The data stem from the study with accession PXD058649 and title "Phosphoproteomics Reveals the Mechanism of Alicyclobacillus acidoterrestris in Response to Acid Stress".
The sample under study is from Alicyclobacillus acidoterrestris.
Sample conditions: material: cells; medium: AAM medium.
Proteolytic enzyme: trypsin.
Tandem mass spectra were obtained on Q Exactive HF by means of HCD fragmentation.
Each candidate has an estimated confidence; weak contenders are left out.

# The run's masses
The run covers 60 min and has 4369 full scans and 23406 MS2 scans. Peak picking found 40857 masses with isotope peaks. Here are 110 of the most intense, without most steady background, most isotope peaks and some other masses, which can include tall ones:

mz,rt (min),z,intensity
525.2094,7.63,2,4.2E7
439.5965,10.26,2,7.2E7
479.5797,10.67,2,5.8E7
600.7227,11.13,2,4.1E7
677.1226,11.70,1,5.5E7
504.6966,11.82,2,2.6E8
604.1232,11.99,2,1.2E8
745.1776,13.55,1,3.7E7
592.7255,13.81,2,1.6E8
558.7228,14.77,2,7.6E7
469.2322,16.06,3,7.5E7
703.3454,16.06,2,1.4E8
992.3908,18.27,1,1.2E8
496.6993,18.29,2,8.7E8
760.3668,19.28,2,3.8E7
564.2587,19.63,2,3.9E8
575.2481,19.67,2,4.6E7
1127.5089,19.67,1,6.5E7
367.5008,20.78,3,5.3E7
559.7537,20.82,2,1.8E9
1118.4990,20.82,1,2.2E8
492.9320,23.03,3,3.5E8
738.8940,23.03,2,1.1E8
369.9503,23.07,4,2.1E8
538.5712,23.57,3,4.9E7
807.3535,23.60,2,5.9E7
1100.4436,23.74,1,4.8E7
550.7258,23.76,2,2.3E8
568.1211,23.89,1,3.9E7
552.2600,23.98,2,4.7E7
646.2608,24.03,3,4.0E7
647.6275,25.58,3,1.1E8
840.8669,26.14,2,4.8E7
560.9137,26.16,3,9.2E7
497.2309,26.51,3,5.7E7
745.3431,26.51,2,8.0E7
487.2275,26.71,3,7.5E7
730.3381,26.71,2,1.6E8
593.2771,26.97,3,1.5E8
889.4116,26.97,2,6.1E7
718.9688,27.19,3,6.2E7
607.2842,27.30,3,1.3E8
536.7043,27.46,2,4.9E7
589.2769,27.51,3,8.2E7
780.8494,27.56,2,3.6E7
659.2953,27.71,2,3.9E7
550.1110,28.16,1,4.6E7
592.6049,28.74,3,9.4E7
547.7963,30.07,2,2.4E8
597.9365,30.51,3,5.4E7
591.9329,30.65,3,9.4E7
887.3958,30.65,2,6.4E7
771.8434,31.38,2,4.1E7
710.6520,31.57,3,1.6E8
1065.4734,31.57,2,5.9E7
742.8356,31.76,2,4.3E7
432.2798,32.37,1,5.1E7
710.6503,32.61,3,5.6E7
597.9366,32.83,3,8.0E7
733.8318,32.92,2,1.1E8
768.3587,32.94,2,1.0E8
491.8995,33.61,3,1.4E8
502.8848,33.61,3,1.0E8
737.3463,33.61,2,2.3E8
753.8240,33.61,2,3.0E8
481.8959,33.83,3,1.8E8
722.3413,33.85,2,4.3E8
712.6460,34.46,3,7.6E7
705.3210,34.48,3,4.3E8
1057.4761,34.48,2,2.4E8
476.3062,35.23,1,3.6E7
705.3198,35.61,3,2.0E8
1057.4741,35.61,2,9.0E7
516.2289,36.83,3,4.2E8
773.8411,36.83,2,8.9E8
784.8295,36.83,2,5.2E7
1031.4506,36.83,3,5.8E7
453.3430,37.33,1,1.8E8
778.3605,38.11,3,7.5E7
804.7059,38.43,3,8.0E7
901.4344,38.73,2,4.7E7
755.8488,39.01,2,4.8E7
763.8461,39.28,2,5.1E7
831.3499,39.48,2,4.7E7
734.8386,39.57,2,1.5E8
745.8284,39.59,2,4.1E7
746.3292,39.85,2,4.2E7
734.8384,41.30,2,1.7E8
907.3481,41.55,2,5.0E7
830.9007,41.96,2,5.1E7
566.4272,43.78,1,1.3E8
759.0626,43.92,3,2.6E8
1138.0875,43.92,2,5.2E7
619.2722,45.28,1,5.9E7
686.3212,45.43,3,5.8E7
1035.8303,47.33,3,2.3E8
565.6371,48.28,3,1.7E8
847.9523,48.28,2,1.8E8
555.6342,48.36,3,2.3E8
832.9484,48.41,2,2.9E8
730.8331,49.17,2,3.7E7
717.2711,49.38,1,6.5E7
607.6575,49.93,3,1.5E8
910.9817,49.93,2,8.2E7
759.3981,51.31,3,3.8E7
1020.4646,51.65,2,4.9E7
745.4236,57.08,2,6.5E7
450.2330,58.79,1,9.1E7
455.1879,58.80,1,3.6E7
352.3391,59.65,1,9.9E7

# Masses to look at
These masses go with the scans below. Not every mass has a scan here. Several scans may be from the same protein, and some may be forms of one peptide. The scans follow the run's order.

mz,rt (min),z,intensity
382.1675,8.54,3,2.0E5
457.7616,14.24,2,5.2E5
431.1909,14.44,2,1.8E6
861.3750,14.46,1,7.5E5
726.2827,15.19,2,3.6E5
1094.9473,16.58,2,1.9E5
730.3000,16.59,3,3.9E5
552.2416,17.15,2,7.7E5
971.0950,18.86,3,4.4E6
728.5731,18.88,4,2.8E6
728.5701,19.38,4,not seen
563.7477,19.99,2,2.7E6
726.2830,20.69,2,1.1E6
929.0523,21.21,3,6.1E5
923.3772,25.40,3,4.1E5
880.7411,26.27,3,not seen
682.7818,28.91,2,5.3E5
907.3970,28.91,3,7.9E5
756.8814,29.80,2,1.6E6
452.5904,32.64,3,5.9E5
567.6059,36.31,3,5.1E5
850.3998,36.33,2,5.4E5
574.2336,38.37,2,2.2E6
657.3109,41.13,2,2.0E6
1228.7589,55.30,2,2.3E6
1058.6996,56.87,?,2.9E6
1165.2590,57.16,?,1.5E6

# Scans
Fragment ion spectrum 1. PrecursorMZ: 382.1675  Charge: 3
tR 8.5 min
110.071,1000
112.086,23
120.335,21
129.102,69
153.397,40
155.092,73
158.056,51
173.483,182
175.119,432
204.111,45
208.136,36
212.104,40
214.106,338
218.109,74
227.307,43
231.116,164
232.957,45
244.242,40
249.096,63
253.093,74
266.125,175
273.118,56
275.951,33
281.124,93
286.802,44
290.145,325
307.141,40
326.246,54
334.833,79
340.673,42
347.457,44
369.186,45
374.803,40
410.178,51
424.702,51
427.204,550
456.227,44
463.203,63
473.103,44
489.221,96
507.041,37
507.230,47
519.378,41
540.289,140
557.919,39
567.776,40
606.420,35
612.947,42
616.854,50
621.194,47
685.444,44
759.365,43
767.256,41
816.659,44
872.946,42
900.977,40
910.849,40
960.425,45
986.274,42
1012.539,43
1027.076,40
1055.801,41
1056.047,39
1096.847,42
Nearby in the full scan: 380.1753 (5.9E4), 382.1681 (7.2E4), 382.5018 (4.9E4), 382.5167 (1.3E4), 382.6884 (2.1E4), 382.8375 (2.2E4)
Suggested sequence: HQTS(+79.97)ALHDR
Est. probability: 0.55
Not ruled out: HQT(+79.97)SALHDR 0.45
Protein: Exodeoxyribonuclease 7 large subunit (xseA, T0DHB0)
Fragment annotation under the best match: 175.119 -> y1, 290.145 -> y2, 427.204 -> y3, 214.106 -> y3^2, 540.289 -> y4, 266.125 -> b2, 273.118 -> y2-NH3, 410.178 -> y3-NH3, 340.673 -> y6-H3PO4^2, 249.096 -> b2-NH3, 507.230 -> b5-H3PO4, 253.093 -> internal HD, 110.071 -> H immonium, 112.086 -> R-NH3 immonium

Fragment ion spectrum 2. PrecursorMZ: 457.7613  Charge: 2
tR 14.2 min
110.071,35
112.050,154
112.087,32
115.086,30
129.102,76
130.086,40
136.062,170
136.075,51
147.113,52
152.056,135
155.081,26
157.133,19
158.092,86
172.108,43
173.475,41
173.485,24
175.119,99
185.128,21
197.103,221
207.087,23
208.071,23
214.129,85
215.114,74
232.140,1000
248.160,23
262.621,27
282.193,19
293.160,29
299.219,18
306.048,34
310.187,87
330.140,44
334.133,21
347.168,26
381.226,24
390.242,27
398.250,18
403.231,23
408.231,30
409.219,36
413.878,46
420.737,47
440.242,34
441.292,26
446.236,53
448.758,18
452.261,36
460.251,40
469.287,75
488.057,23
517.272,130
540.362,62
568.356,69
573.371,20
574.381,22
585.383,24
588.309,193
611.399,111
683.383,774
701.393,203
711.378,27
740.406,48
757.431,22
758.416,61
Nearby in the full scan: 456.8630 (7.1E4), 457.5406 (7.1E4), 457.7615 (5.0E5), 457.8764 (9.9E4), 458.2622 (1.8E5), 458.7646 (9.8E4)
Suggested sequence: GRLAAVDGR
Est. probability: 0.99
Protein: Single-stranded DNA-binding protein (ssb, T0D9D7)
Fragment annotation: 175.119 -> y1, 232.140 -> y2, 347.168 -> y3, 446.236 -> y4, 517.272 -> y5, 588.309 -> y6, 701.393 -> y7, 214.129 -> b2, 398.250 -> b4, 469.287 -> b5, 568.356 -> b6, 683.383 -> b7, 740.406 -> b8, 158.092 -> y1-NH3, 215.114 -> y2-NH3, 330.140 -> y3-NH3, 420.737 -> y8-NH3^2, 197.103 -> b2-NH3, 310.187 -> b3-NH3, 381.226 -> b4-NH3, 452.261 -> b5-NH3, 299.219 -> a3, 441.292 -> a5, 540.362 -> a6, 448.758 -> precursor-H2O^2, 157.133 -> internal LA-CO, 185.128 -> internal LA, 112.087 -> R-NH3 immonium

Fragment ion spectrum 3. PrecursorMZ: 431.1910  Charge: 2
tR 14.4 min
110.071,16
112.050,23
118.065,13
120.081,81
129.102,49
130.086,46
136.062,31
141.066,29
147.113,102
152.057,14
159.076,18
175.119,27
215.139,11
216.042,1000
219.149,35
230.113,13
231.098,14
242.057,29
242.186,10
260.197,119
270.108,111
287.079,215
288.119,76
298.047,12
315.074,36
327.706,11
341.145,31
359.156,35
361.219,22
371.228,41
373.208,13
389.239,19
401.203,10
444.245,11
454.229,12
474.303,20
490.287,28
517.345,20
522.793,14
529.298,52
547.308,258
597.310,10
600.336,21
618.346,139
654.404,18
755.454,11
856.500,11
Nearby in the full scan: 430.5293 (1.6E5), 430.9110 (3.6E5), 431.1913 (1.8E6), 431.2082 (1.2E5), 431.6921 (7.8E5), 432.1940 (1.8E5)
Suggested sequence: Y(+79.97)AGTEIK
Est. probability: 0.99
Protein: Co-chaperonin GroES (groES, T0BUU2)
Fragment annotation: 147.113 -> y1, 260.197 -> y2, 389.239 -> y3, 490.287 -> y4, 547.308 -> y5, 618.346 -> y6, 315.074 -> b2, 129.102 -> y1-H2O, 130.086 -> y1-NH3, 242.186 -> y2-H2O, 371.228 -> y3-H2O, 529.298 -> y5-H2O, 600.336 -> y6-H2O, 216.042 -> a1, 287.079 -> a2, 141.066 -> internal GT-H2O, 159.076 -> internal GT, 230.113 -> internal AGT, 231.098 -> internal TE, 270.108 -> internal GTE-H2O, 288.119 -> internal GTE, 359.156 -> internal AGTE, 401.203 -> internal GTEI

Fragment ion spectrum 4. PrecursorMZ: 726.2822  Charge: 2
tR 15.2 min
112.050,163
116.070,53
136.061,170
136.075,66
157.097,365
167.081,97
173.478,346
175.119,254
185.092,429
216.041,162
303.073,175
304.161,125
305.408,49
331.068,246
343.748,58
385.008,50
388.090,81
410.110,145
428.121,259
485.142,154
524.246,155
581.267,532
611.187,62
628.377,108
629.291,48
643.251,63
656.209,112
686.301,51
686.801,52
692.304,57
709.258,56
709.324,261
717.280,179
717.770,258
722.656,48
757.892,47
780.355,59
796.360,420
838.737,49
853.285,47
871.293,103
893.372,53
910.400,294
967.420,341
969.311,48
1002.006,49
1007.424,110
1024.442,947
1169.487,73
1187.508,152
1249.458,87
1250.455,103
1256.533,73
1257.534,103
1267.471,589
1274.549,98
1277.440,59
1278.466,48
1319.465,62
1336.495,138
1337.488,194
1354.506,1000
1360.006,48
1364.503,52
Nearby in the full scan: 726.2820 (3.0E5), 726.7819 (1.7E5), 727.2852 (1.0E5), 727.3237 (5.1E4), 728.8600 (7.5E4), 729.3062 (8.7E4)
Suggested sequence: PSY(+79.97)GGNSQGGYER
Est. probability: 0.99
Protein: S1 domain-containing RNA-binding protein (K1I37_01405, T0CKY8)
Fragment annotation: 175.119 -> y1, 304.161 -> y2, 524.246 -> y4, 581.267 -> y5, 709.324 -> y6, 796.360 -> y7, 910.400 -> y8, 967.420 -> y9, 1024.442 -> y10, 1267.471 -> y11, 1354.506 -> y12, 185.092 -> b2, 428.121 -> b3, 485.142 -> b4, 656.209 -> b6, 871.293 -> b8, 1277.440 -> b12, 692.304 -> y6-NH3, 893.372 -> y8-NH3, 1007.424 -> y10-NH3, 1249.458 -> y11-H2O, 1250.455 -> y11-NH3, 1336.495 -> y12-H2O, 1337.488 -> y12-NH3, 167.081 -> b2-H2O, 410.110 -> b3-H2O, 853.285 -> b8-H2O, 157.097 -> a2, 717.280 -> precursor-H2O^2, 717.770 -> precursor-NH3^2, 303.073 -> internal SY(+79.97)-CO, 331.068 -> internal SY(+79.97), 388.090 -> internal SY(+79.97)G, 136.075 -> Y immonium, 216.041 -> Y(ph) immonium

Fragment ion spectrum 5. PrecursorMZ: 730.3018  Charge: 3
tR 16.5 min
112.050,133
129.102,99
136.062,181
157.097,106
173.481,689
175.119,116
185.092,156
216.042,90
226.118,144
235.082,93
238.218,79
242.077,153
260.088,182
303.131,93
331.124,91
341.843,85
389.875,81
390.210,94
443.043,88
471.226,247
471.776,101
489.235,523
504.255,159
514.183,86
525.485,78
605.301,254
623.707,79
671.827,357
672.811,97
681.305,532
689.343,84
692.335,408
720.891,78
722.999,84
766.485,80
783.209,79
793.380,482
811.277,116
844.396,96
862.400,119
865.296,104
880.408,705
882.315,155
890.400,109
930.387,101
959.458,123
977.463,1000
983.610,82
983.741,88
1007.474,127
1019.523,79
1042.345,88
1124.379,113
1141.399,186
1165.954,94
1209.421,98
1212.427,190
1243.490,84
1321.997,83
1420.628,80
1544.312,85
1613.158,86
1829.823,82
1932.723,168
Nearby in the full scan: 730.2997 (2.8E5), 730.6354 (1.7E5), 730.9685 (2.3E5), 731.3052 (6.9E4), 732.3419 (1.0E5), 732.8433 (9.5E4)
Suggested sequence: GSDAPQGGGY(+79.97)GGGAPSTSTNTNR
Est. probability: 0.99
Protein: Single-stranded DNA-binding protein (ssb, T0D9D7)
Fragment annotation: 175.119 -> y1, 390.210 -> y3, 504.255 -> y4, 605.301 -> y5, 692.335 -> y6, 793.380 -> y7, 880.408 -> y8, 977.463 -> y9, 489.235 -> y9^2, 260.088 -> b3, 331.124 -> b4, 1141.399 -> b13, 1212.427 -> b14, 862.400 -> y8-H2O, 959.458 -> y9-H2O, 242.077 -> b3-H2O, 303.131 -> a4, 157.097 -> internal PS-CO, 185.092 -> internal PS, 226.118 -> internal PQ, 216.042 -> Y(ph) immonium

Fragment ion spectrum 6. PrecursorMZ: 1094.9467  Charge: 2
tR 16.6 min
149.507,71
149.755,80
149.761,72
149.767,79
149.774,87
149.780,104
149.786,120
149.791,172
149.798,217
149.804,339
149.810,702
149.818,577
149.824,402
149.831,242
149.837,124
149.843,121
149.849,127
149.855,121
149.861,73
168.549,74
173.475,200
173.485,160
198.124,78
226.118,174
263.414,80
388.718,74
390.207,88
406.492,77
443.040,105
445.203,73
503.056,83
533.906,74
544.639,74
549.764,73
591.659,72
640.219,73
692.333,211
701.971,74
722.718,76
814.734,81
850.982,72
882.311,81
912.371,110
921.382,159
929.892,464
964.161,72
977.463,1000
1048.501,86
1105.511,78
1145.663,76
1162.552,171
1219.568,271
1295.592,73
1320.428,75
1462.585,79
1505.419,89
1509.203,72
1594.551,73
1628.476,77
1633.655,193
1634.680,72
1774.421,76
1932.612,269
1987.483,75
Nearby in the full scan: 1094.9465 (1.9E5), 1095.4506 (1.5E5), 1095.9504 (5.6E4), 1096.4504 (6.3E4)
The same neutral mass as scan 5, in a different charge state and at about the same time. Recurring here: scan 5's y3, y6 and y9.
Suggested sequence: GSDAPQGGGY(+79.97)GGGAPSTSTNTNR
Est. probability: 0.90
Protein: Single-stranded DNA-binding protein (ssb, T0D9D7)
Fragment annotation: 390.207 -> y3, 692.333 -> y6, 977.463 -> y9, 1048.501 -> y10, 1105.511 -> y11, 1162.552 -> y12, 1219.568 -> y13, 1462.585 -> y14, 1633.655 -> y17, 929.892 -> y19^2, 921.382 -> y19-NH3^2, 226.118 -> internal GAP

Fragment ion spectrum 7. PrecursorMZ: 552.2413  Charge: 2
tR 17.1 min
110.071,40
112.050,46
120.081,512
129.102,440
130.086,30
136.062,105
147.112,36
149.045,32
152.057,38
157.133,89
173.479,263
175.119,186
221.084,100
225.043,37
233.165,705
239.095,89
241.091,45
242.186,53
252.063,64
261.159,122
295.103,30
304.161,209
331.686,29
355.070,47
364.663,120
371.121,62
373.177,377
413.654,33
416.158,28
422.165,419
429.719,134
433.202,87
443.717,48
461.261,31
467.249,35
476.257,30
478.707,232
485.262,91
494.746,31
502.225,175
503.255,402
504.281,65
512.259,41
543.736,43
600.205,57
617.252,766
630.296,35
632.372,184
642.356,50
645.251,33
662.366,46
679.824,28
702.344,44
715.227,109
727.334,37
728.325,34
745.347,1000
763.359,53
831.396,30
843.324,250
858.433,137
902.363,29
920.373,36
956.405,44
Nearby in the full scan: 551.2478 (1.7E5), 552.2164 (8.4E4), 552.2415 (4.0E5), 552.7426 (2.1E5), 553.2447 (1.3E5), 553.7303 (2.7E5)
Suggested sequence: FLKDS(+79.97)EER
Est. probability: 0.99
Protein: S1 domain-containing RNA-binding protein (K1I37_01405, T0CKY8)
Fragment annotation: 175.119 -> y1, 304.161 -> y2, 433.202 -> y3, 600.205 -> y4, 715.227 -> y5, 843.324 -> y6, 422.165 -> y6^2, 956.405 -> y7, 478.707 -> y7^2, 261.159 -> b2, 504.281 -> b4, 502.225 -> y4-H3PO4, 617.252 -> y5-H3PO4, 745.347 -> y6-H3PO4, 373.177 -> y6-H3PO4^2, 413.654 -> y6-NH3^2, 858.433 -> y7-H3PO4, 429.719 -> y7-H3PO4^2, 702.344 -> b6-H3PO4, 233.165 -> a2, 503.255 -> precursor-H3PO4^2, 242.186 -> internal LK, 120.081 -> F immonium

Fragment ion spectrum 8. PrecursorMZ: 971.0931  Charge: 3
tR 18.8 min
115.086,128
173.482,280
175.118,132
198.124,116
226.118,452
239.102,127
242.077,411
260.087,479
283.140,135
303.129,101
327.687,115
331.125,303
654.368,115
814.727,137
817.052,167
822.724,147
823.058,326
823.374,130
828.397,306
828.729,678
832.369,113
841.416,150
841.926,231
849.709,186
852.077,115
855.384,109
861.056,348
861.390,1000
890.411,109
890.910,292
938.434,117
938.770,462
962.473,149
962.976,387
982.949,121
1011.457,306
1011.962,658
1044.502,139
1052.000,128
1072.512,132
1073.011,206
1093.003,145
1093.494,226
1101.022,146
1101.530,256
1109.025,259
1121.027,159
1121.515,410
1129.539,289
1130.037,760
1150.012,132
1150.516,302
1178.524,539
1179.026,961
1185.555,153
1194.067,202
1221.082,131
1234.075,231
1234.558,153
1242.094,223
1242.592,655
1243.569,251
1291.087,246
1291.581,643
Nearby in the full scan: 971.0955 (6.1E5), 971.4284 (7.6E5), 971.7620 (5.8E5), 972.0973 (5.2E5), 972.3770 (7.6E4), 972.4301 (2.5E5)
Against scan 5, the neutral mass is about 722.37 Da heavier. The peaks in common include that scan's b3, b4 and y1.
Suggested sequence: GSDAPQGGGYGGGAPSTSTNTNRS(+79.97)PRPER
Est. probability: 0.55
Not ruled out: GSDAPQGGGYGGGAPSTS(+79.97)TNTNRSPRPER 0.10; GSDAPQGGGYGGGAPS(+79.97)TSTNTNRSPRPER 0.10; GSDAPQGGGYGGGAPSTSTNT(+79.97)NRSPRPER 0.05; another sequence or form 0.20
Protein: Single-stranded DNA-binding protein (ssb, T0D9D7), if the peptide is right
Fragment annotation under the best match: 175.118 -> y1, 654.368 -> y5, 327.687 -> y5^2, 890.411 -> y15^2, 982.949 -> y18^2, 1011.457 -> y19^2, 1150.012 -> y22^2, 1178.524 -> y23^2, 1291.087 -> y25^2, 260.087 -> b3, 331.125 -> b4, 841.416 -> y15-H3PO4^2, 962.473 -> y19-H3PO4^2, 1072.512 -> y21-H3PO4^2, 1101.022 -> y22-H3PO4^2, 1129.539 -> y23-H3PO4^2, 1242.094 -> y25-H3PO4^2, 242.077 -> b3-H2O, 303.129 -> a4, 938.434 -> precursor-H3PO4^3, 226.118 -> internal GAP, 283.140 -> internal PQG, 1011.962 -> y19^2 13C, 1073.011 -> y21-H3PO4^2 13C, 1101.530 -> y22-H3PO4^2 13C, 1130.037 -> y23-H3PO4^2 13C, 1150.516 -> y22^2 13C, 1179.026 -> y23^2 13C, 1291.581 -> y25^2 13C

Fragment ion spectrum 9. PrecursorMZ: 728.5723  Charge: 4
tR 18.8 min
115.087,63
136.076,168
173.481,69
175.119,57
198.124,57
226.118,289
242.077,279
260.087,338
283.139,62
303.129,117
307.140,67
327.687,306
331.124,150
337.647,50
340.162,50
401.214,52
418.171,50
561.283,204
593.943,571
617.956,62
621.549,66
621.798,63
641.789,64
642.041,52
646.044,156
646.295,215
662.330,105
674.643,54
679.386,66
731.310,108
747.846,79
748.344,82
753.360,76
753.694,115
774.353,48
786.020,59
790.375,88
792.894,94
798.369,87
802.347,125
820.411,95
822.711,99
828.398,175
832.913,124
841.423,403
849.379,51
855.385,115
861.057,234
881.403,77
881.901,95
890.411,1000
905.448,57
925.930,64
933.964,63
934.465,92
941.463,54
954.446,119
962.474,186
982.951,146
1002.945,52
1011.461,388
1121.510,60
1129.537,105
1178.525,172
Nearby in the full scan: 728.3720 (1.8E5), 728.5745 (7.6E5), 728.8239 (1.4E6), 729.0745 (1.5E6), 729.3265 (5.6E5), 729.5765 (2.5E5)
Compared with scan 5, the neutral mass is about 722.38 Da heavier. Recurring here: scan 5's b3, b4 and y1.
Suggested sequence: GSDAPQGGGYGGGAPSTSTNTNRS(+79.97)PRPER
Est. probability: 0.70
Not ruled out: GSDAPQGGGYGGGAPSTS(+79.97)TNTNRSPRPER 0.15; GSDAPQGGGYGGGAPSTST(+79.97)NTNRSPRPER 0.10
Protein: Single-stranded DNA-binding protein (ssb, T0D9D7)
Fragment annotation under the best match: 175.119 -> y1, 401.214 -> y3, 327.687 -> y5^2, 747.846 -> y12^2, 798.369 -> y13^2, 890.411 -> y15^2, 593.943 -> y15^3, 925.930 -> y16^2, 954.446 -> y17^2, 982.951 -> y18^2, 1011.461 -> y19^2, 674.643 -> y19^3, 1121.510 -> y21^2, 1178.525 -> y23^2, 786.020 -> y23^3, 861.057 -> y25^3, 260.087 -> b3, 331.124 -> b4, 792.894 -> y14-H3PO4^2, 841.423 -> y15-H3PO4^2, 881.403 -> y15-H2O^2, 881.901 -> y15-NH3^2, 905.448 -> y17-H3PO4^2, 933.964 -> y18-H3PO4^2, 962.474 -> y19-H3PO4^2, 1002.945 -> y19-NH3^2, 1129.537 -> y23-H3PO4^2, 242.077 -> b3-H2O, 303.129 -> a4, 198.124 -> internal PQ-CO, 226.118 -> internal PQ, 283.139 -> internal PQG, 340.162 -> internal PQGG, 136.076 -> Y immonium, 748.344 -> y12^2 13C, 934.465 -> y18-H3PO4^2 13C

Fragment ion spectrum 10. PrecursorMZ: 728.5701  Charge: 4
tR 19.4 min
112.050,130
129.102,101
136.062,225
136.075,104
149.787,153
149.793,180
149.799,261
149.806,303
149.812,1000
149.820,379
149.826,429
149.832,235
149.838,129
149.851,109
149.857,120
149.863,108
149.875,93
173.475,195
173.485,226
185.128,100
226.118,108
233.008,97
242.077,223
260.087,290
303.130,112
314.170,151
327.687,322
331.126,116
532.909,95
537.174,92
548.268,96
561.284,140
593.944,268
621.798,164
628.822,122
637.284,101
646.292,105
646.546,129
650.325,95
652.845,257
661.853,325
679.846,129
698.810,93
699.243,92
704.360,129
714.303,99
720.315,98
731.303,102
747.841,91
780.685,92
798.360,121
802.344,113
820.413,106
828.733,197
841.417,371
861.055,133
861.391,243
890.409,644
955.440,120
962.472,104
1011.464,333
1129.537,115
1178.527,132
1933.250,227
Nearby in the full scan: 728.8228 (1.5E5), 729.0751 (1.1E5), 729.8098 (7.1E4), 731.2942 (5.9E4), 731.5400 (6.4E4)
Suggested sequence: GSDAPQGGGYGGGAPSTSTNTNRS(+79.97)PRPER
Est. probability: 0.60
Not ruled out: GSDAPQGGGYGGGAPSTS(+79.97)TNTNRSPRPER 0.15; GSDAPQGGGYGGGAPSTST(+79.97)NTNRSPRPER 0.05; another sequence or form 0.20
Protein: Single-stranded DNA-binding protein (ssb, T0D9D7)
Fragment annotation under the best match: 327.687 -> y5^2, 747.841 -> y12^2, 798.360 -> y13^2, 890.409 -> y15^2, 593.944 -> y15^3, 1011.464 -> y19^2, 1178.527 -> y23^2, 861.055 -> y25^3, 260.087 -> b3, 331.126 -> b4, 841.417 -> y15-H3PO4^2, 962.472 -> y19-H3PO4^2, 1129.537 -> y23-H3PO4^2, 242.077 -> b3-H2O, 303.130 -> a4, 226.118 -> internal GAP, 136.075 -> Y immonium, 861.391 -> y25^3 13C

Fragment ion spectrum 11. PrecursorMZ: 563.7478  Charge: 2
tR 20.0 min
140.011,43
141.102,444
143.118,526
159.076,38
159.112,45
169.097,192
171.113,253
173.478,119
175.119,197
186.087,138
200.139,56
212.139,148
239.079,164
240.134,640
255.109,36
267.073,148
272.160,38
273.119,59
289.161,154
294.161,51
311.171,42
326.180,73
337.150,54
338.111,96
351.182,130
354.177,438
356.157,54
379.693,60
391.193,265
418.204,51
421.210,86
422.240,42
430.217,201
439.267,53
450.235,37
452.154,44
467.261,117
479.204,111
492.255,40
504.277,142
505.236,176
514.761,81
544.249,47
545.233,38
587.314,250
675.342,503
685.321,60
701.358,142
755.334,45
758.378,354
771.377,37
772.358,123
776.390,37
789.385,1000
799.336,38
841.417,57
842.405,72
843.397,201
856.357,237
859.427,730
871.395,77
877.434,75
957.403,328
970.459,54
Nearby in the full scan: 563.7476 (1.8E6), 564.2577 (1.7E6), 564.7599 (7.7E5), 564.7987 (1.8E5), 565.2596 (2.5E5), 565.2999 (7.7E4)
Suggested sequence: S(+79.97)VANIGSENR
Est. probability: 0.99
Protein: Exodeoxyribonuclease 7 large subunit (xseA, T0DHB0)
Fragment annotation: 175.119 -> y1, 289.161 -> y2, 418.204 -> y3, 505.236 -> y4, 675.342 -> y6, 789.385 -> y7, 267.073 -> b2, 338.111 -> b3, 452.154 -> b4, 544.249 -> y5-H2O, 545.233 -> y5-NH3, 273.119 -> y5-NH3^2, 771.377 -> y7-H2O, 772.358 -> y7-NH3, 842.405 -> y8-H2O, 843.397 -> y8-NH3, 169.097 -> b2-H3PO4, 240.134 -> b3-H3PO4, 354.177 -> b4-H3PO4, 467.261 -> b5-H3PO4, 140.011 -> a1, 239.079 -> a2, 514.761 -> precursor-H3PO4^2, 143.118 -> internal VA-CO, 171.113 -> internal VA, 186.087 -> internal AN

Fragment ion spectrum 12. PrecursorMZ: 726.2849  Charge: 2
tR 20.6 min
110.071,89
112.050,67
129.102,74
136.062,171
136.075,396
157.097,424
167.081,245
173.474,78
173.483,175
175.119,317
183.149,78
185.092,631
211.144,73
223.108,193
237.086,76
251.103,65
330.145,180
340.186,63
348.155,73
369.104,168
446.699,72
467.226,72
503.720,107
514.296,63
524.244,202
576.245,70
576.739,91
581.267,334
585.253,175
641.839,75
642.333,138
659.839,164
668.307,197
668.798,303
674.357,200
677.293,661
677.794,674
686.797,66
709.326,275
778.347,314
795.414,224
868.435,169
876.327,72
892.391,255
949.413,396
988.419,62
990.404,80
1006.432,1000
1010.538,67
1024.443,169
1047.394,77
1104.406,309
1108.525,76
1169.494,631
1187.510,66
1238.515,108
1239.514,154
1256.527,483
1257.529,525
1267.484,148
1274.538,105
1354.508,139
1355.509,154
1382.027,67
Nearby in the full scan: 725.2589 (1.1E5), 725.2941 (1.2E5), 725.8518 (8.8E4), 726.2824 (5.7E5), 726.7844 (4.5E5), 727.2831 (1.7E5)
The same precursor as scan 4, but 5 min later. A modification may sit on another residue here, which would move the fragments between the two sites. The peaks in common include that scan's b2, y1, y4, y5, y6, y11 and y12.
Suggested sequence: PSYGGNS(+79.97)QGGYER
Est. probability: 0.99
Protein: S1 domain-containing RNA-binding protein (K1I37_01405, T0CKY8)
Fragment annotation: 175.119 -> y1, 467.226 -> y3, 524.244 -> y4, 581.267 -> y5, 709.326 -> y6, 876.327 -> y7, 1047.394 -> y9, 1104.406 -> y10, 1267.484 -> y11, 1354.508 -> y12, 185.092 -> b2, 348.155 -> b3, 576.245 -> b6, 778.347 -> y7-H3PO4, 892.391 -> y8-H3PO4, 446.699 -> y8-H3PO4^2, 949.413 -> y9-H3PO4, 1006.432 -> y10-H3PO4, 503.720 -> y10-H3PO4^2, 1169.494 -> y11-H3PO4, 585.253 -> y11-H3PO4^2, 1256.527 -> y12-H3PO4, 167.081 -> b2-H2O, 330.145 -> b3-H2O, 157.097 -> a2, 677.293 -> precursor-H3PO4^2, 223.108 -> internal SY-CO, 251.103 -> internal SY, 136.075 -> Y immonium, 677.794 -> precursor-H3PO4^2 13C, 1257.529 -> y12-H3PO4 13C, 1355.509 -> y12 13C

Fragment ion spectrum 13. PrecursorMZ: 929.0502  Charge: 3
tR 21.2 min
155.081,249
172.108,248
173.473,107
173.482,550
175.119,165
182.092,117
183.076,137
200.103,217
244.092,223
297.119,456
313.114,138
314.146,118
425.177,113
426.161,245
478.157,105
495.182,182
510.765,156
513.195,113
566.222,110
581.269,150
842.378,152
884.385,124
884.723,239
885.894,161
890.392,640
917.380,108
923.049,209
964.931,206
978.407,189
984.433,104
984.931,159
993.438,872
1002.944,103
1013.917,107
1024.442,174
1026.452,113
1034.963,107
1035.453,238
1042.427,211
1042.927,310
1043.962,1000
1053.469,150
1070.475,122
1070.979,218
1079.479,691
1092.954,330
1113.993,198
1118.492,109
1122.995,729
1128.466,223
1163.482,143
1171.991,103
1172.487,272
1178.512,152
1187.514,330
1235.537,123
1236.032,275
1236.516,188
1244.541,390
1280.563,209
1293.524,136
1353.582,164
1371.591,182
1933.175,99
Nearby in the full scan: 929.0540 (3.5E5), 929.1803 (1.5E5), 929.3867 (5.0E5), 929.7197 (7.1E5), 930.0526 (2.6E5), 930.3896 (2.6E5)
Suggested sequence: QANESATGASSSS(+79.97)RPSYGGNSQGGYER
Est. probability: 0.40
Not ruled out: QANESATGASSS(+79.97)SRPSYGGNSQGGYER 0.40; QANESATGASSSSRPS(+79.97)YGGNSQGGYER 0.15
Protein: S1 domain-containing RNA-binding protein (K1I37_01405, T0CKY8)
Fragment annotation under the best match: 175.119 -> y1, 581.269 -> y5, 1024.442 -> y10, 1187.514 -> y11, 1371.591 -> y13, 978.407 -> y18^2, 1013.917 -> y19^2, 1042.427 -> y20^2, 1092.954 -> y21^2, 1128.466 -> y22^2, 1171.991 -> y23^2, 1236.516 -> y24^2, 1293.524 -> y25^2, 200.103 -> b2, 314.146 -> b3, 917.380 -> b10, 1353.582 -> y13-H2O, 842.378 -> y16-H3PO4^2, 885.894 -> y17-H3PO4^2, 964.931 -> y19-H3PO4^2, 993.438 -> y20-H3PO4^2, 1043.962 -> y21-H3PO4^2, 1079.479 -> y22-H3PO4^2, 1122.995 -> y23-H3PO4^2, 1163.482 -> y23-NH3^2, 1244.541 -> y25-H3PO4^2, 182.092 -> b2-H2O, 183.076 -> b2-NH3, 297.119 -> b3-NH3, 425.177 -> b4-H2O, 426.161 -> b4-NH3, 513.195 -> b5-NH3, 172.108 -> a2, 923.049 -> precursor-H2O^3, 244.092 -> internal NE, 1042.927 -> y20^2 13C, 1172.487 -> y23^2 13C

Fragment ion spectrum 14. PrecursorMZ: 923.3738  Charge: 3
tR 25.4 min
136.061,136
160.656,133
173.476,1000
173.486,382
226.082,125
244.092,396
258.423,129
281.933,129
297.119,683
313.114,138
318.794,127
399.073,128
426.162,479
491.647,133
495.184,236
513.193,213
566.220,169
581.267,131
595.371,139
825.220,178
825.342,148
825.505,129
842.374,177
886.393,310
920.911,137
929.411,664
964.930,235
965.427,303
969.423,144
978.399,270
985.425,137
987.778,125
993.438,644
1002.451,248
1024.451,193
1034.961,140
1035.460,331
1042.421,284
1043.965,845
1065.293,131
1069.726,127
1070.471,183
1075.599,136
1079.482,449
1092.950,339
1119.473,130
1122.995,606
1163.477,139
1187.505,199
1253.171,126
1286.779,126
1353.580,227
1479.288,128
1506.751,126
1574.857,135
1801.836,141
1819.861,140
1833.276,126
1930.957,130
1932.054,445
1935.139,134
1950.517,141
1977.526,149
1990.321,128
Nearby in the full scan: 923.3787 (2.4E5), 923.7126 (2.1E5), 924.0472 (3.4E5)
Suggested sequence: (-17.03)-QANESATGASSSSRPS(+79.97)YGGNSQGGYER
Est. probability: 0.65
Not ruled out: (-17.03)-QANESATGASSSS(+79.97)RPSYGGNSQGGYER 0.15; (-17.03)-QANESATGASSS(+79.97)SRPSYGGNSQGGYER 0.10; another sequence or form 0.10
Protein: S1 domain-containing RNA-binding protein (K1I37_01405, T0CKY8)
Fragment annotation under the best match: 581.267 -> y5, 1024.451 -> y10, 1187.505 -> y11, 978.399 -> y18^2, 1042.421 -> y20^2, 1092.950 -> y21^2, 297.119 -> b3, 426.162 -> b4, 513.193 -> b5, 1353.580 -> y13-H3PO4, 842.374 -> y16-H3PO4^2, 929.411 -> y18-H3PO4^2, 964.930 -> y19-H3PO4^2, 993.438 -> y20-H3PO4^2, 1043.965 -> y21-H3PO4^2, 1079.482 -> y22-H3PO4^2, 1122.995 -> y23-H3PO4^2, 1163.477 -> y23-NH3^2, 495.184 -> b5-H2O, 566.220 -> b6-H2O, 226.082 -> internal NE-H2O, 244.092 -> internal NE, 965.427 -> y19-H3PO4^2 13C

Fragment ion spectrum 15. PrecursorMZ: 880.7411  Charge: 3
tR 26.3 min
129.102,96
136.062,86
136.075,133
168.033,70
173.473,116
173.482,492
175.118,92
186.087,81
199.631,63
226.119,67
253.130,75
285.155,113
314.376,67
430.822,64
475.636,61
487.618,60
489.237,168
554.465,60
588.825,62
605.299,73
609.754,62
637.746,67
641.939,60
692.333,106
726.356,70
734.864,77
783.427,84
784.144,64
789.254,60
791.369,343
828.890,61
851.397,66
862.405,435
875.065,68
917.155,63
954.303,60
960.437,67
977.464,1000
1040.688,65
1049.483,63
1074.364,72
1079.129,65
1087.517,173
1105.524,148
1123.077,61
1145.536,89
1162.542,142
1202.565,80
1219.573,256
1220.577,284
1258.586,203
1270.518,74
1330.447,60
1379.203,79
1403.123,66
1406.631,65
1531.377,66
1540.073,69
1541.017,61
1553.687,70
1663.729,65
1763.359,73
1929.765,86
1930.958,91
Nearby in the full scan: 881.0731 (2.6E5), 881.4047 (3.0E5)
Compared with scan 5, this peptide measures about 451.32 Da heavier. The peaks in common include that scan's y1, y5, y6, y9 and y9^2. Shifted by that mass: scan 5's b14 to 1663.729 (b18 here).
Suggested sequence: FLDRGSDAPQGGGYGGGAPSTSTNTNR
Est. probability: 0.90
Protein: Single-stranded DNA-binding protein (ssb, T0D9D7)
Fragment annotation: 175.118 -> y1, 605.299 -> y5, 692.333 -> y6, 977.464 -> y9, 489.237 -> y9^2, 1105.524 -> y11, 1162.542 -> y12, 1219.573 -> y13, 1553.687 -> y17, 791.369 -> b7, 862.405 -> b8, 1087.517 -> b10, 1258.586 -> b13, 1663.729 -> b18, 960.437 -> y9-NH3, 875.065 -> precursor-NH3^3, 186.087 -> internal QG, 226.119 -> internal PQ, 136.075 -> Y immonium, 1220.577 -> y13 13C

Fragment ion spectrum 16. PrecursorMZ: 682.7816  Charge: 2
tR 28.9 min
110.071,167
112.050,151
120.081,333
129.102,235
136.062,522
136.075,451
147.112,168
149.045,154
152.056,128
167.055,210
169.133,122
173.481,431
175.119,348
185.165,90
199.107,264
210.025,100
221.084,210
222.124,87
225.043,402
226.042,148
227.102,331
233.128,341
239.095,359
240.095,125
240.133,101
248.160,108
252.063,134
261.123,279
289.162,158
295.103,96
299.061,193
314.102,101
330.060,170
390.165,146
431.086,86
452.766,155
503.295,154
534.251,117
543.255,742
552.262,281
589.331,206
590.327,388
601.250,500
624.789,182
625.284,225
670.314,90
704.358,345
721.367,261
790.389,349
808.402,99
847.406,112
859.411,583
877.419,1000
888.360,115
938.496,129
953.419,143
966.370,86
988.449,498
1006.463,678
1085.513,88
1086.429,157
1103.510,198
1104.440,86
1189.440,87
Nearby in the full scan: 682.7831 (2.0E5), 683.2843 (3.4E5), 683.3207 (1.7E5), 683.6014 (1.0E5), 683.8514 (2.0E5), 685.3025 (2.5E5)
Suggested sequence: YPESS(+79.97)MSTINR
Est. probability: 0.90
Not ruled out: YPES(+79.97)SMSTINR 0.05
Protein: Aldo/keto reductase (K1I37_07255, T0D1H4)
Fragment annotation under the best match: 175.119 -> y1, 289.162 -> y2, 503.295 -> y4, 590.327 -> y5, 721.367 -> y6, 888.360 -> y7, 1104.440 -> y9, 601.250 -> y10^2, 261.123 -> b2, 390.165 -> b3, 790.389 -> y7-H3PO4, 877.419 -> y8-H3PO4, 1006.463 -> y9-H3PO4, 1086.429 -> y9-H2O, 1103.510 -> y10-H3PO4, 552.262 -> y10-H3PO4^2, 233.128 -> a2, 136.075 -> Y immonium

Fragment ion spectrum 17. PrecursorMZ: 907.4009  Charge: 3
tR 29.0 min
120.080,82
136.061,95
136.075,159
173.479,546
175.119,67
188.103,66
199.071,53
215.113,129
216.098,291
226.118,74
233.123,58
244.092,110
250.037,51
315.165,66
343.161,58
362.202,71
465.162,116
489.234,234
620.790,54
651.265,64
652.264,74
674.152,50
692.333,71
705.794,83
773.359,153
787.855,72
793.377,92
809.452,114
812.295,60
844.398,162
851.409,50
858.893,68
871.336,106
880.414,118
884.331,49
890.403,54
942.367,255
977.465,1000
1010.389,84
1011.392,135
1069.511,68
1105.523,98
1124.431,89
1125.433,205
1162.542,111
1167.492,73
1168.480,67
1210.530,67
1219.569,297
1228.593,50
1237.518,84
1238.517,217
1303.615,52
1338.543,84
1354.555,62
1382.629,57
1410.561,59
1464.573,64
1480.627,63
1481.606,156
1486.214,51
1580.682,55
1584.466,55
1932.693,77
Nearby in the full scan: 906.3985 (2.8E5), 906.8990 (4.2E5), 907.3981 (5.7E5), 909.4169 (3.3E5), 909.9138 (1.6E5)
Relative to scan 15, this peptide measures about 79.98 Da heavier. The peaks in common include that scan's y1, y6, y9, y9^2, y11, y12 and y13. Shifted by that mass: scan 15's b7 to 871.336, b8 to 942.367, b10 to 1167.492, b13 to 1338.543.
Suggested sequence: FLDRGS(+79.97)DAPQGGGYGGGAPSTSTNTNR
Est. probability: 0.90
Protein: Single-stranded DNA-binding protein (ssb, T0D9D7)
Fragment annotation: 175.119 -> y1, 692.333 -> y6, 793.377 -> y7, 880.414 -> y8, 977.465 -> y9, 489.234 -> y9^2, 1105.523 -> y11, 1162.542 -> y12, 1219.569 -> y13, 1382.629 -> y14, 871.336 -> b7, 942.367 -> b8, 1167.492 -> b10, 1338.543 -> b13, 773.359 -> b7-H3PO4, 844.398 -> b8-H3PO4, 1069.511 -> b10-H3PO4, 620.790 -> b13-H3PO4^2, 787.855 -> b17-H3PO4^2, 188.103 -> internal TN-CO, 216.098 -> internal TN, 226.118 -> internal PQ, 120.080 -> F immonium, 136.075 -> Y immonium

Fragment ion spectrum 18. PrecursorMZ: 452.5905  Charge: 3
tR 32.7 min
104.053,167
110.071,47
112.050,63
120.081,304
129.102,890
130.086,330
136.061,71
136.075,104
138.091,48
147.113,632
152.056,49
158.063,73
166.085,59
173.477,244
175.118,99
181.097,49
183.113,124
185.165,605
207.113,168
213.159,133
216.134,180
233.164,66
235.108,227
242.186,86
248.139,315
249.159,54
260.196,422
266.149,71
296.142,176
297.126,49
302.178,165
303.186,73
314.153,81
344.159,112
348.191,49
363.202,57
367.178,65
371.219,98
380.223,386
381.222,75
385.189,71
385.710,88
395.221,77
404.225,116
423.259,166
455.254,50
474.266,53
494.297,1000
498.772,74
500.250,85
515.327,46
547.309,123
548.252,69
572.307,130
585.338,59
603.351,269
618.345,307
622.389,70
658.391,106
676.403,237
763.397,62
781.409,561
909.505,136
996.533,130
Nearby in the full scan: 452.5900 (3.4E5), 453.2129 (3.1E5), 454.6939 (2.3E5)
Relative to scan 3, this peptide measures about 494.38 Da heavier. The peaks in common include scan 3's y1, y2, y5 and y6.
Suggested sequence: VIFSKYAGTEIK
Est. probability: 0.99
Protein: Co-chaperonin GroES (groES, T0BUU2)
Fragment annotation: 147.113 -> y1, 260.196 -> y2, 547.309 -> y5, 618.345 -> y6, 781.409 -> y7, 909.505 -> y8, 455.254 -> y8^2, 996.533 -> y9, 498.772 -> y9^2, 572.307 -> y10^2, 213.159 -> b2, 129.102 -> y1-H2O, 130.086 -> y1-NH3, 242.186 -> y2-H2O, 763.397 -> y7-H2O, 185.165 -> a2, 348.191 -> internal IFS, 363.202 -> internal FSK, 120.081 -> F immonium, 136.075 -> Y immonium

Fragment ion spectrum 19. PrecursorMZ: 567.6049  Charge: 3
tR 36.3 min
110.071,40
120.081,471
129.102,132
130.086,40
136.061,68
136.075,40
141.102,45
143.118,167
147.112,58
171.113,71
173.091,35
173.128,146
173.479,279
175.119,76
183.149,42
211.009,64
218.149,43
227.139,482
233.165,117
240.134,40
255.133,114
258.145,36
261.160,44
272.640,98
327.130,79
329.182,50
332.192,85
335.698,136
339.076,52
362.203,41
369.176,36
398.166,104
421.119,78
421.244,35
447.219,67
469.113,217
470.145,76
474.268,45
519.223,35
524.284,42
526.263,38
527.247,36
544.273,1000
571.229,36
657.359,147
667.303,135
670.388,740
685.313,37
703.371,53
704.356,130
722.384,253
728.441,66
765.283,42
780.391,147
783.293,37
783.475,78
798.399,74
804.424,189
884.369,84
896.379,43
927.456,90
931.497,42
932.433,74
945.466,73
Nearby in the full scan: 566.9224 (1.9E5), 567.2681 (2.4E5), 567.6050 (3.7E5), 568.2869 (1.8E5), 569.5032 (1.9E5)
Suggested sequence: EEKT(+79.97)ASGIFLPDNAK with an M+1 precursor
Est. probability: 0.60
Not ruled out: EEKTAS(+79.97)GIFLPDNAK with an M+1 precursor 0.40
Protein: Co-chaperonin GroES (groES, T0BUU2)
Fragment annotation under the best match: 147.112 -> y1, 218.149 -> y2, 332.192 -> y3, 447.219 -> y4, 544.273 -> y5, 272.640 -> y5^2, 657.359 -> y6, 329.182 -> y6^2, 804.424 -> y7, 783.293 -> b7, 896.379 -> b8, 129.102 -> y1-H2O, 130.086 -> y1-NH3, 526.263 -> y5-H2O, 527.247 -> y5-NH3, 369.176 -> b3-H2O, 685.313 -> b7-H3PO4, 765.283 -> b7-H2O, 798.399 -> b8-H3PO4, 945.466 -> b9-H3PO4, 240.134 -> internal SGI-H2O, 258.145 -> internal SGI, 327.130 -> internal PDN, 398.166 -> internal PDNA, 120.081 -> F immonium

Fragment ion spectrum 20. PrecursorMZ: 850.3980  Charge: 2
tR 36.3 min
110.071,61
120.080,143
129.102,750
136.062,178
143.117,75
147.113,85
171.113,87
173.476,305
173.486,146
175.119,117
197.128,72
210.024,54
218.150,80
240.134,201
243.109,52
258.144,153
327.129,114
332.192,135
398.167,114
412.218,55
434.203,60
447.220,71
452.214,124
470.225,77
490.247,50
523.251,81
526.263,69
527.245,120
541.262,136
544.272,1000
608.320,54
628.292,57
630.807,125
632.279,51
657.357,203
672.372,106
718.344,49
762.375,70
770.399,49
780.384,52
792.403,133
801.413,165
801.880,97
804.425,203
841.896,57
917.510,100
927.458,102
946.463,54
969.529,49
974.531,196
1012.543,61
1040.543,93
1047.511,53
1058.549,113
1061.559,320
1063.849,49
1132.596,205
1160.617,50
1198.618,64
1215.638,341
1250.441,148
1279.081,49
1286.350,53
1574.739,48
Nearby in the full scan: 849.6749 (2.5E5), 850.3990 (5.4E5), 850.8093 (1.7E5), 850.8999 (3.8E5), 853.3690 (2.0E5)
Suggested sequence: EEKT(+79.97)ASGIFLPDNAK
Est. probability: 0.99
Protein: Co-chaperonin GroES (groES, T0BUU2)
Fragment annotation: 147.113 -> y1, 218.150 -> y2, 332.192 -> y3, 447.220 -> y4, 544.272 -> y5, 657.357 -> y6, 804.425 -> y7, 917.510 -> y8, 974.531 -> y9, 1061.559 -> y10, 1132.596 -> y11, 129.102 -> y1-H2O, 526.263 -> y5-H2O, 527.245 -> y5-NH3, 1215.638 -> y12-H3PO4, 608.320 -> y12-H3PO4^2, 672.372 -> y13-H3PO4^2, 470.225 -> b4-H3PO4, 541.262 -> b5-H3PO4, 628.292 -> b6-H3PO4, 1058.549 -> b10-H3PO4, 801.413 -> precursor-H3PO4^2, 143.117 -> internal GI-CO, 171.113 -> internal GI, 240.134 -> internal EK-H2O, 258.144 -> internal EK, 327.129 -> internal PDN, 398.167 -> internal PDNA, 120.080 -> F immonium

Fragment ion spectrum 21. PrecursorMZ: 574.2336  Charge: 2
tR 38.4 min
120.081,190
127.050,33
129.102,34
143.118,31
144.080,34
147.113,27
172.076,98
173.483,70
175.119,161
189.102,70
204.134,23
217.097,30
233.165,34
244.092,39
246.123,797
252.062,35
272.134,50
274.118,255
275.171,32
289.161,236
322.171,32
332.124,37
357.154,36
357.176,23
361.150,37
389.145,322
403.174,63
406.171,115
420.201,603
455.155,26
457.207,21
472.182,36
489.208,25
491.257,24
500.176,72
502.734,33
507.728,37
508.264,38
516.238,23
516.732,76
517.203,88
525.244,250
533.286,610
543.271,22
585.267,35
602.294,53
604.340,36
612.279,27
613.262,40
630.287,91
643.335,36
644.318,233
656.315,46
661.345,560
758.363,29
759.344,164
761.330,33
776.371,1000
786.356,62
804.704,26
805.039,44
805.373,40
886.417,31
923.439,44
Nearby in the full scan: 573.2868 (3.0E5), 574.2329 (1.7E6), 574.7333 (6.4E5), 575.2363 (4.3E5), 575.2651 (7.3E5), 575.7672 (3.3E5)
Suggested sequence: GS(+79.97)FDQLMNR
Est. probability: 0.99
Protein: S1 domain-containing RNA-binding protein (K1I37_01405, T0CKY8)
Fragment annotation: 175.119 -> y1, 289.161 -> y2, 420.201 -> y3, 533.286 -> y4, 661.345 -> y5, 776.371 -> y6, 923.439 -> y7, 272.134 -> y2-NH3, 403.174 -> y3-NH3, 644.318 -> y5-NH3, 758.363 -> y6-H2O, 759.344 -> y6-NH3, 127.050 -> b2-H3PO4, 274.118 -> b3-H3PO4, 389.145 -> b4-H3PO4, 517.203 -> b5-H3PO4, 630.287 -> b6-H3PO4, 761.330 -> b7-H3PO4, 525.244 -> precursor-H3PO4^2, 244.092 -> internal DQ, 357.176 -> internal DQL, 120.081 -> F immonium

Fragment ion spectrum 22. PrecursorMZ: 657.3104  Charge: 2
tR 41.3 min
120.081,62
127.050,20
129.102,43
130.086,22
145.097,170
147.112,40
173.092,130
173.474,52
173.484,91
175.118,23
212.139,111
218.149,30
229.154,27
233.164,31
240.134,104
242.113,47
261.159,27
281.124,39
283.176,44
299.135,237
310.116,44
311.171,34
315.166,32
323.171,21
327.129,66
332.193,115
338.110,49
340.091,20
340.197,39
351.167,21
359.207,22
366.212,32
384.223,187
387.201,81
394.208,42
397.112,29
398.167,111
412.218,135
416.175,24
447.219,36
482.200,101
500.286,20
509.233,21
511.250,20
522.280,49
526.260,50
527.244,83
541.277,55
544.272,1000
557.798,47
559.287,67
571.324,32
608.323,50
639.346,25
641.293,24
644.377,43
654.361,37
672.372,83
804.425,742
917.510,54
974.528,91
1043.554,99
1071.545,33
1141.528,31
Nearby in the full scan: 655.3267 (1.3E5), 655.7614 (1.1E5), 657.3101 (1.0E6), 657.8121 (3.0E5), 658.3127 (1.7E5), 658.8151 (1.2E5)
Compared with scan 20, the neutral mass is about 386.18 Da lighter. Shared peaks include that scan's y1, y2, y3, y4, y5, y7, y8 and y9.
Suggested sequence: TAS(+79.97)GIFLPDNAK
Est. probability: 0.99
Protein: Co-chaperonin GroES (groES, T0BUU2)
Fragment annotation: 147.112 -> y1, 218.149 -> y2, 332.193 -> y3, 447.219 -> y4, 544.272 -> y5, 804.425 -> y7, 917.510 -> y8, 974.528 -> y9, 1141.528 -> y10, 173.092 -> b2, 340.091 -> b3, 397.112 -> b4, 129.102 -> y1-H2O, 130.086 -> y1-NH3, 315.166 -> y3-NH3, 526.260 -> y5-H2O, 527.244 -> y5-NH3, 639.346 -> y6-H2O, 1043.554 -> y10-H3PO4, 522.280 -> y10-H3PO4^2, 557.798 -> y11-H3PO4^2, 242.113 -> b3-H3PO4, 299.135 -> b4-H3PO4, 412.218 -> b5-H3PO4, 559.287 -> b6-H3PO4, 672.372 -> b7-H3PO4, 145.097 -> a2, 608.323 -> precursor-H3PO4^2, 233.164 -> internal IF-CO, 261.159 -> internal IF, 327.129 -> internal PDN, 338.110 -> internal S(+79.97)GI, 398.167 -> internal PDNA, 120.081 -> F immonium

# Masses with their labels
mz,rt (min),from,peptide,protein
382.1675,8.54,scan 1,HQTS(+79.97)ALHDR (site uncertain),xseA
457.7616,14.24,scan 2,GRLAAVDGR,ssb
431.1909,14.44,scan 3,Y(+79.97)AGTEIK,groES
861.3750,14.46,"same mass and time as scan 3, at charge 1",Y(+79.97)AGTEIK,groES
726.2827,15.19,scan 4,PSY(+79.97)GGNSQGGYER,S1 domain-containing RNA-binding protein (T0CKY8)
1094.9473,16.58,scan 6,GSDAPQGGGY(+79.97)GGGAPSTSTNTNR,ssb
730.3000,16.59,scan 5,GSDAPQGGGY(+79.97)GGGAPSTSTNTNR,ssb
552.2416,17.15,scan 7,FLKDS(+79.97)EER,S1 domain-containing RNA-binding protein (T0CKY8)
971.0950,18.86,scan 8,GSDAPQGGGYGGGAPSTSTNTNRS(+79.97)PRPER (uncertain),"ssb, if the peptide is right"
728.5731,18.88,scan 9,GSDAPQGGGYGGGAPSTSTNTNRS(+79.97)PRPER (site uncertain),ssb
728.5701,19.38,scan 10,GSDAPQGGGYGGGAPSTSTNTNRS(+79.97)PRPER (site uncertain),ssb
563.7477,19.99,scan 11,S(+79.97)VANIGSENR,xseA
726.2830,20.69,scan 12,PSYGGNS(+79.97)QGGYER,S1 domain-containing RNA-binding protein (T0CKY8)
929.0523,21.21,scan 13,QANESATGASSSS(+79.97)RPSYGGNSQGGYER (site uncertain),S1 domain-containing RNA-binding protein (T0CKY8)
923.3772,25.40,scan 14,(-17.03)-QANESATGASSSSRPS(+79.97)YGGNSQGGYER (site uncertain),S1 domain-containing RNA-binding protein (T0CKY8)
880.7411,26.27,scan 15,FLDRGSDAPQGGGYGGGAPSTSTNTNR,ssb
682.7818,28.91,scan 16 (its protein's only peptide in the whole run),YPESS(+79.97)MSTINR (site uncertain),Aldo/keto reductase (T0D1H4) (rests on one peptide)
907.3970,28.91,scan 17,FLDRGS(+79.97)DAPQGGGYGGGAPSTSTNTNR,ssb
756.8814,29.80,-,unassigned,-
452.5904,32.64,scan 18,VIFSKYAGTEIK,groES
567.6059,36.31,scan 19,EEKT(+79.97)ASGIFLPDNAK with an M+1 precursor (site uncertain),groES
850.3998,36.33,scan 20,EEKT(+79.97)ASGIFLPDNAK,groES
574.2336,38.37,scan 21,GS(+79.97)FDQLMNR,S1 domain-containing RNA-binding protein (T0CKY8)
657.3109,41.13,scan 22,TAS(+79.97)GIFLPDNAK,groES
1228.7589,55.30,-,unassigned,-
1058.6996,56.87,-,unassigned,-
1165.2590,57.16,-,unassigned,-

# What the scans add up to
- Scans 1 and 11: 2 peptides of Exodeoxyribonuclease 7 large subunit (xseA, T0DHB0). These scans cover residues 2-11 and 369-377 of its 467 residues.
- Scans 2, 5, 6, 9, 10, 15 and 17: 4 peptides of Single-stranded DNA-binding protein (ssb, T0D9D7). These scans cover residues 68-76 and 102-134 of its 161 residues. Scan 8 may belong here too.
- Scans 3, 18, 19, 20 and 22: 4 peptides of Co-chaperonin GroES (groES, T0BUU2). These scans cover residues 17-31 and 63-74 of its 94 residues.
- Scans 4, 7, 12, 13, 14 and 21: 4 peptides of S1 domain-containing RNA-binding protein (K1I37_01405, T0CKY8). These scans cover residues 75-101 and 124-140 of its 159 residues.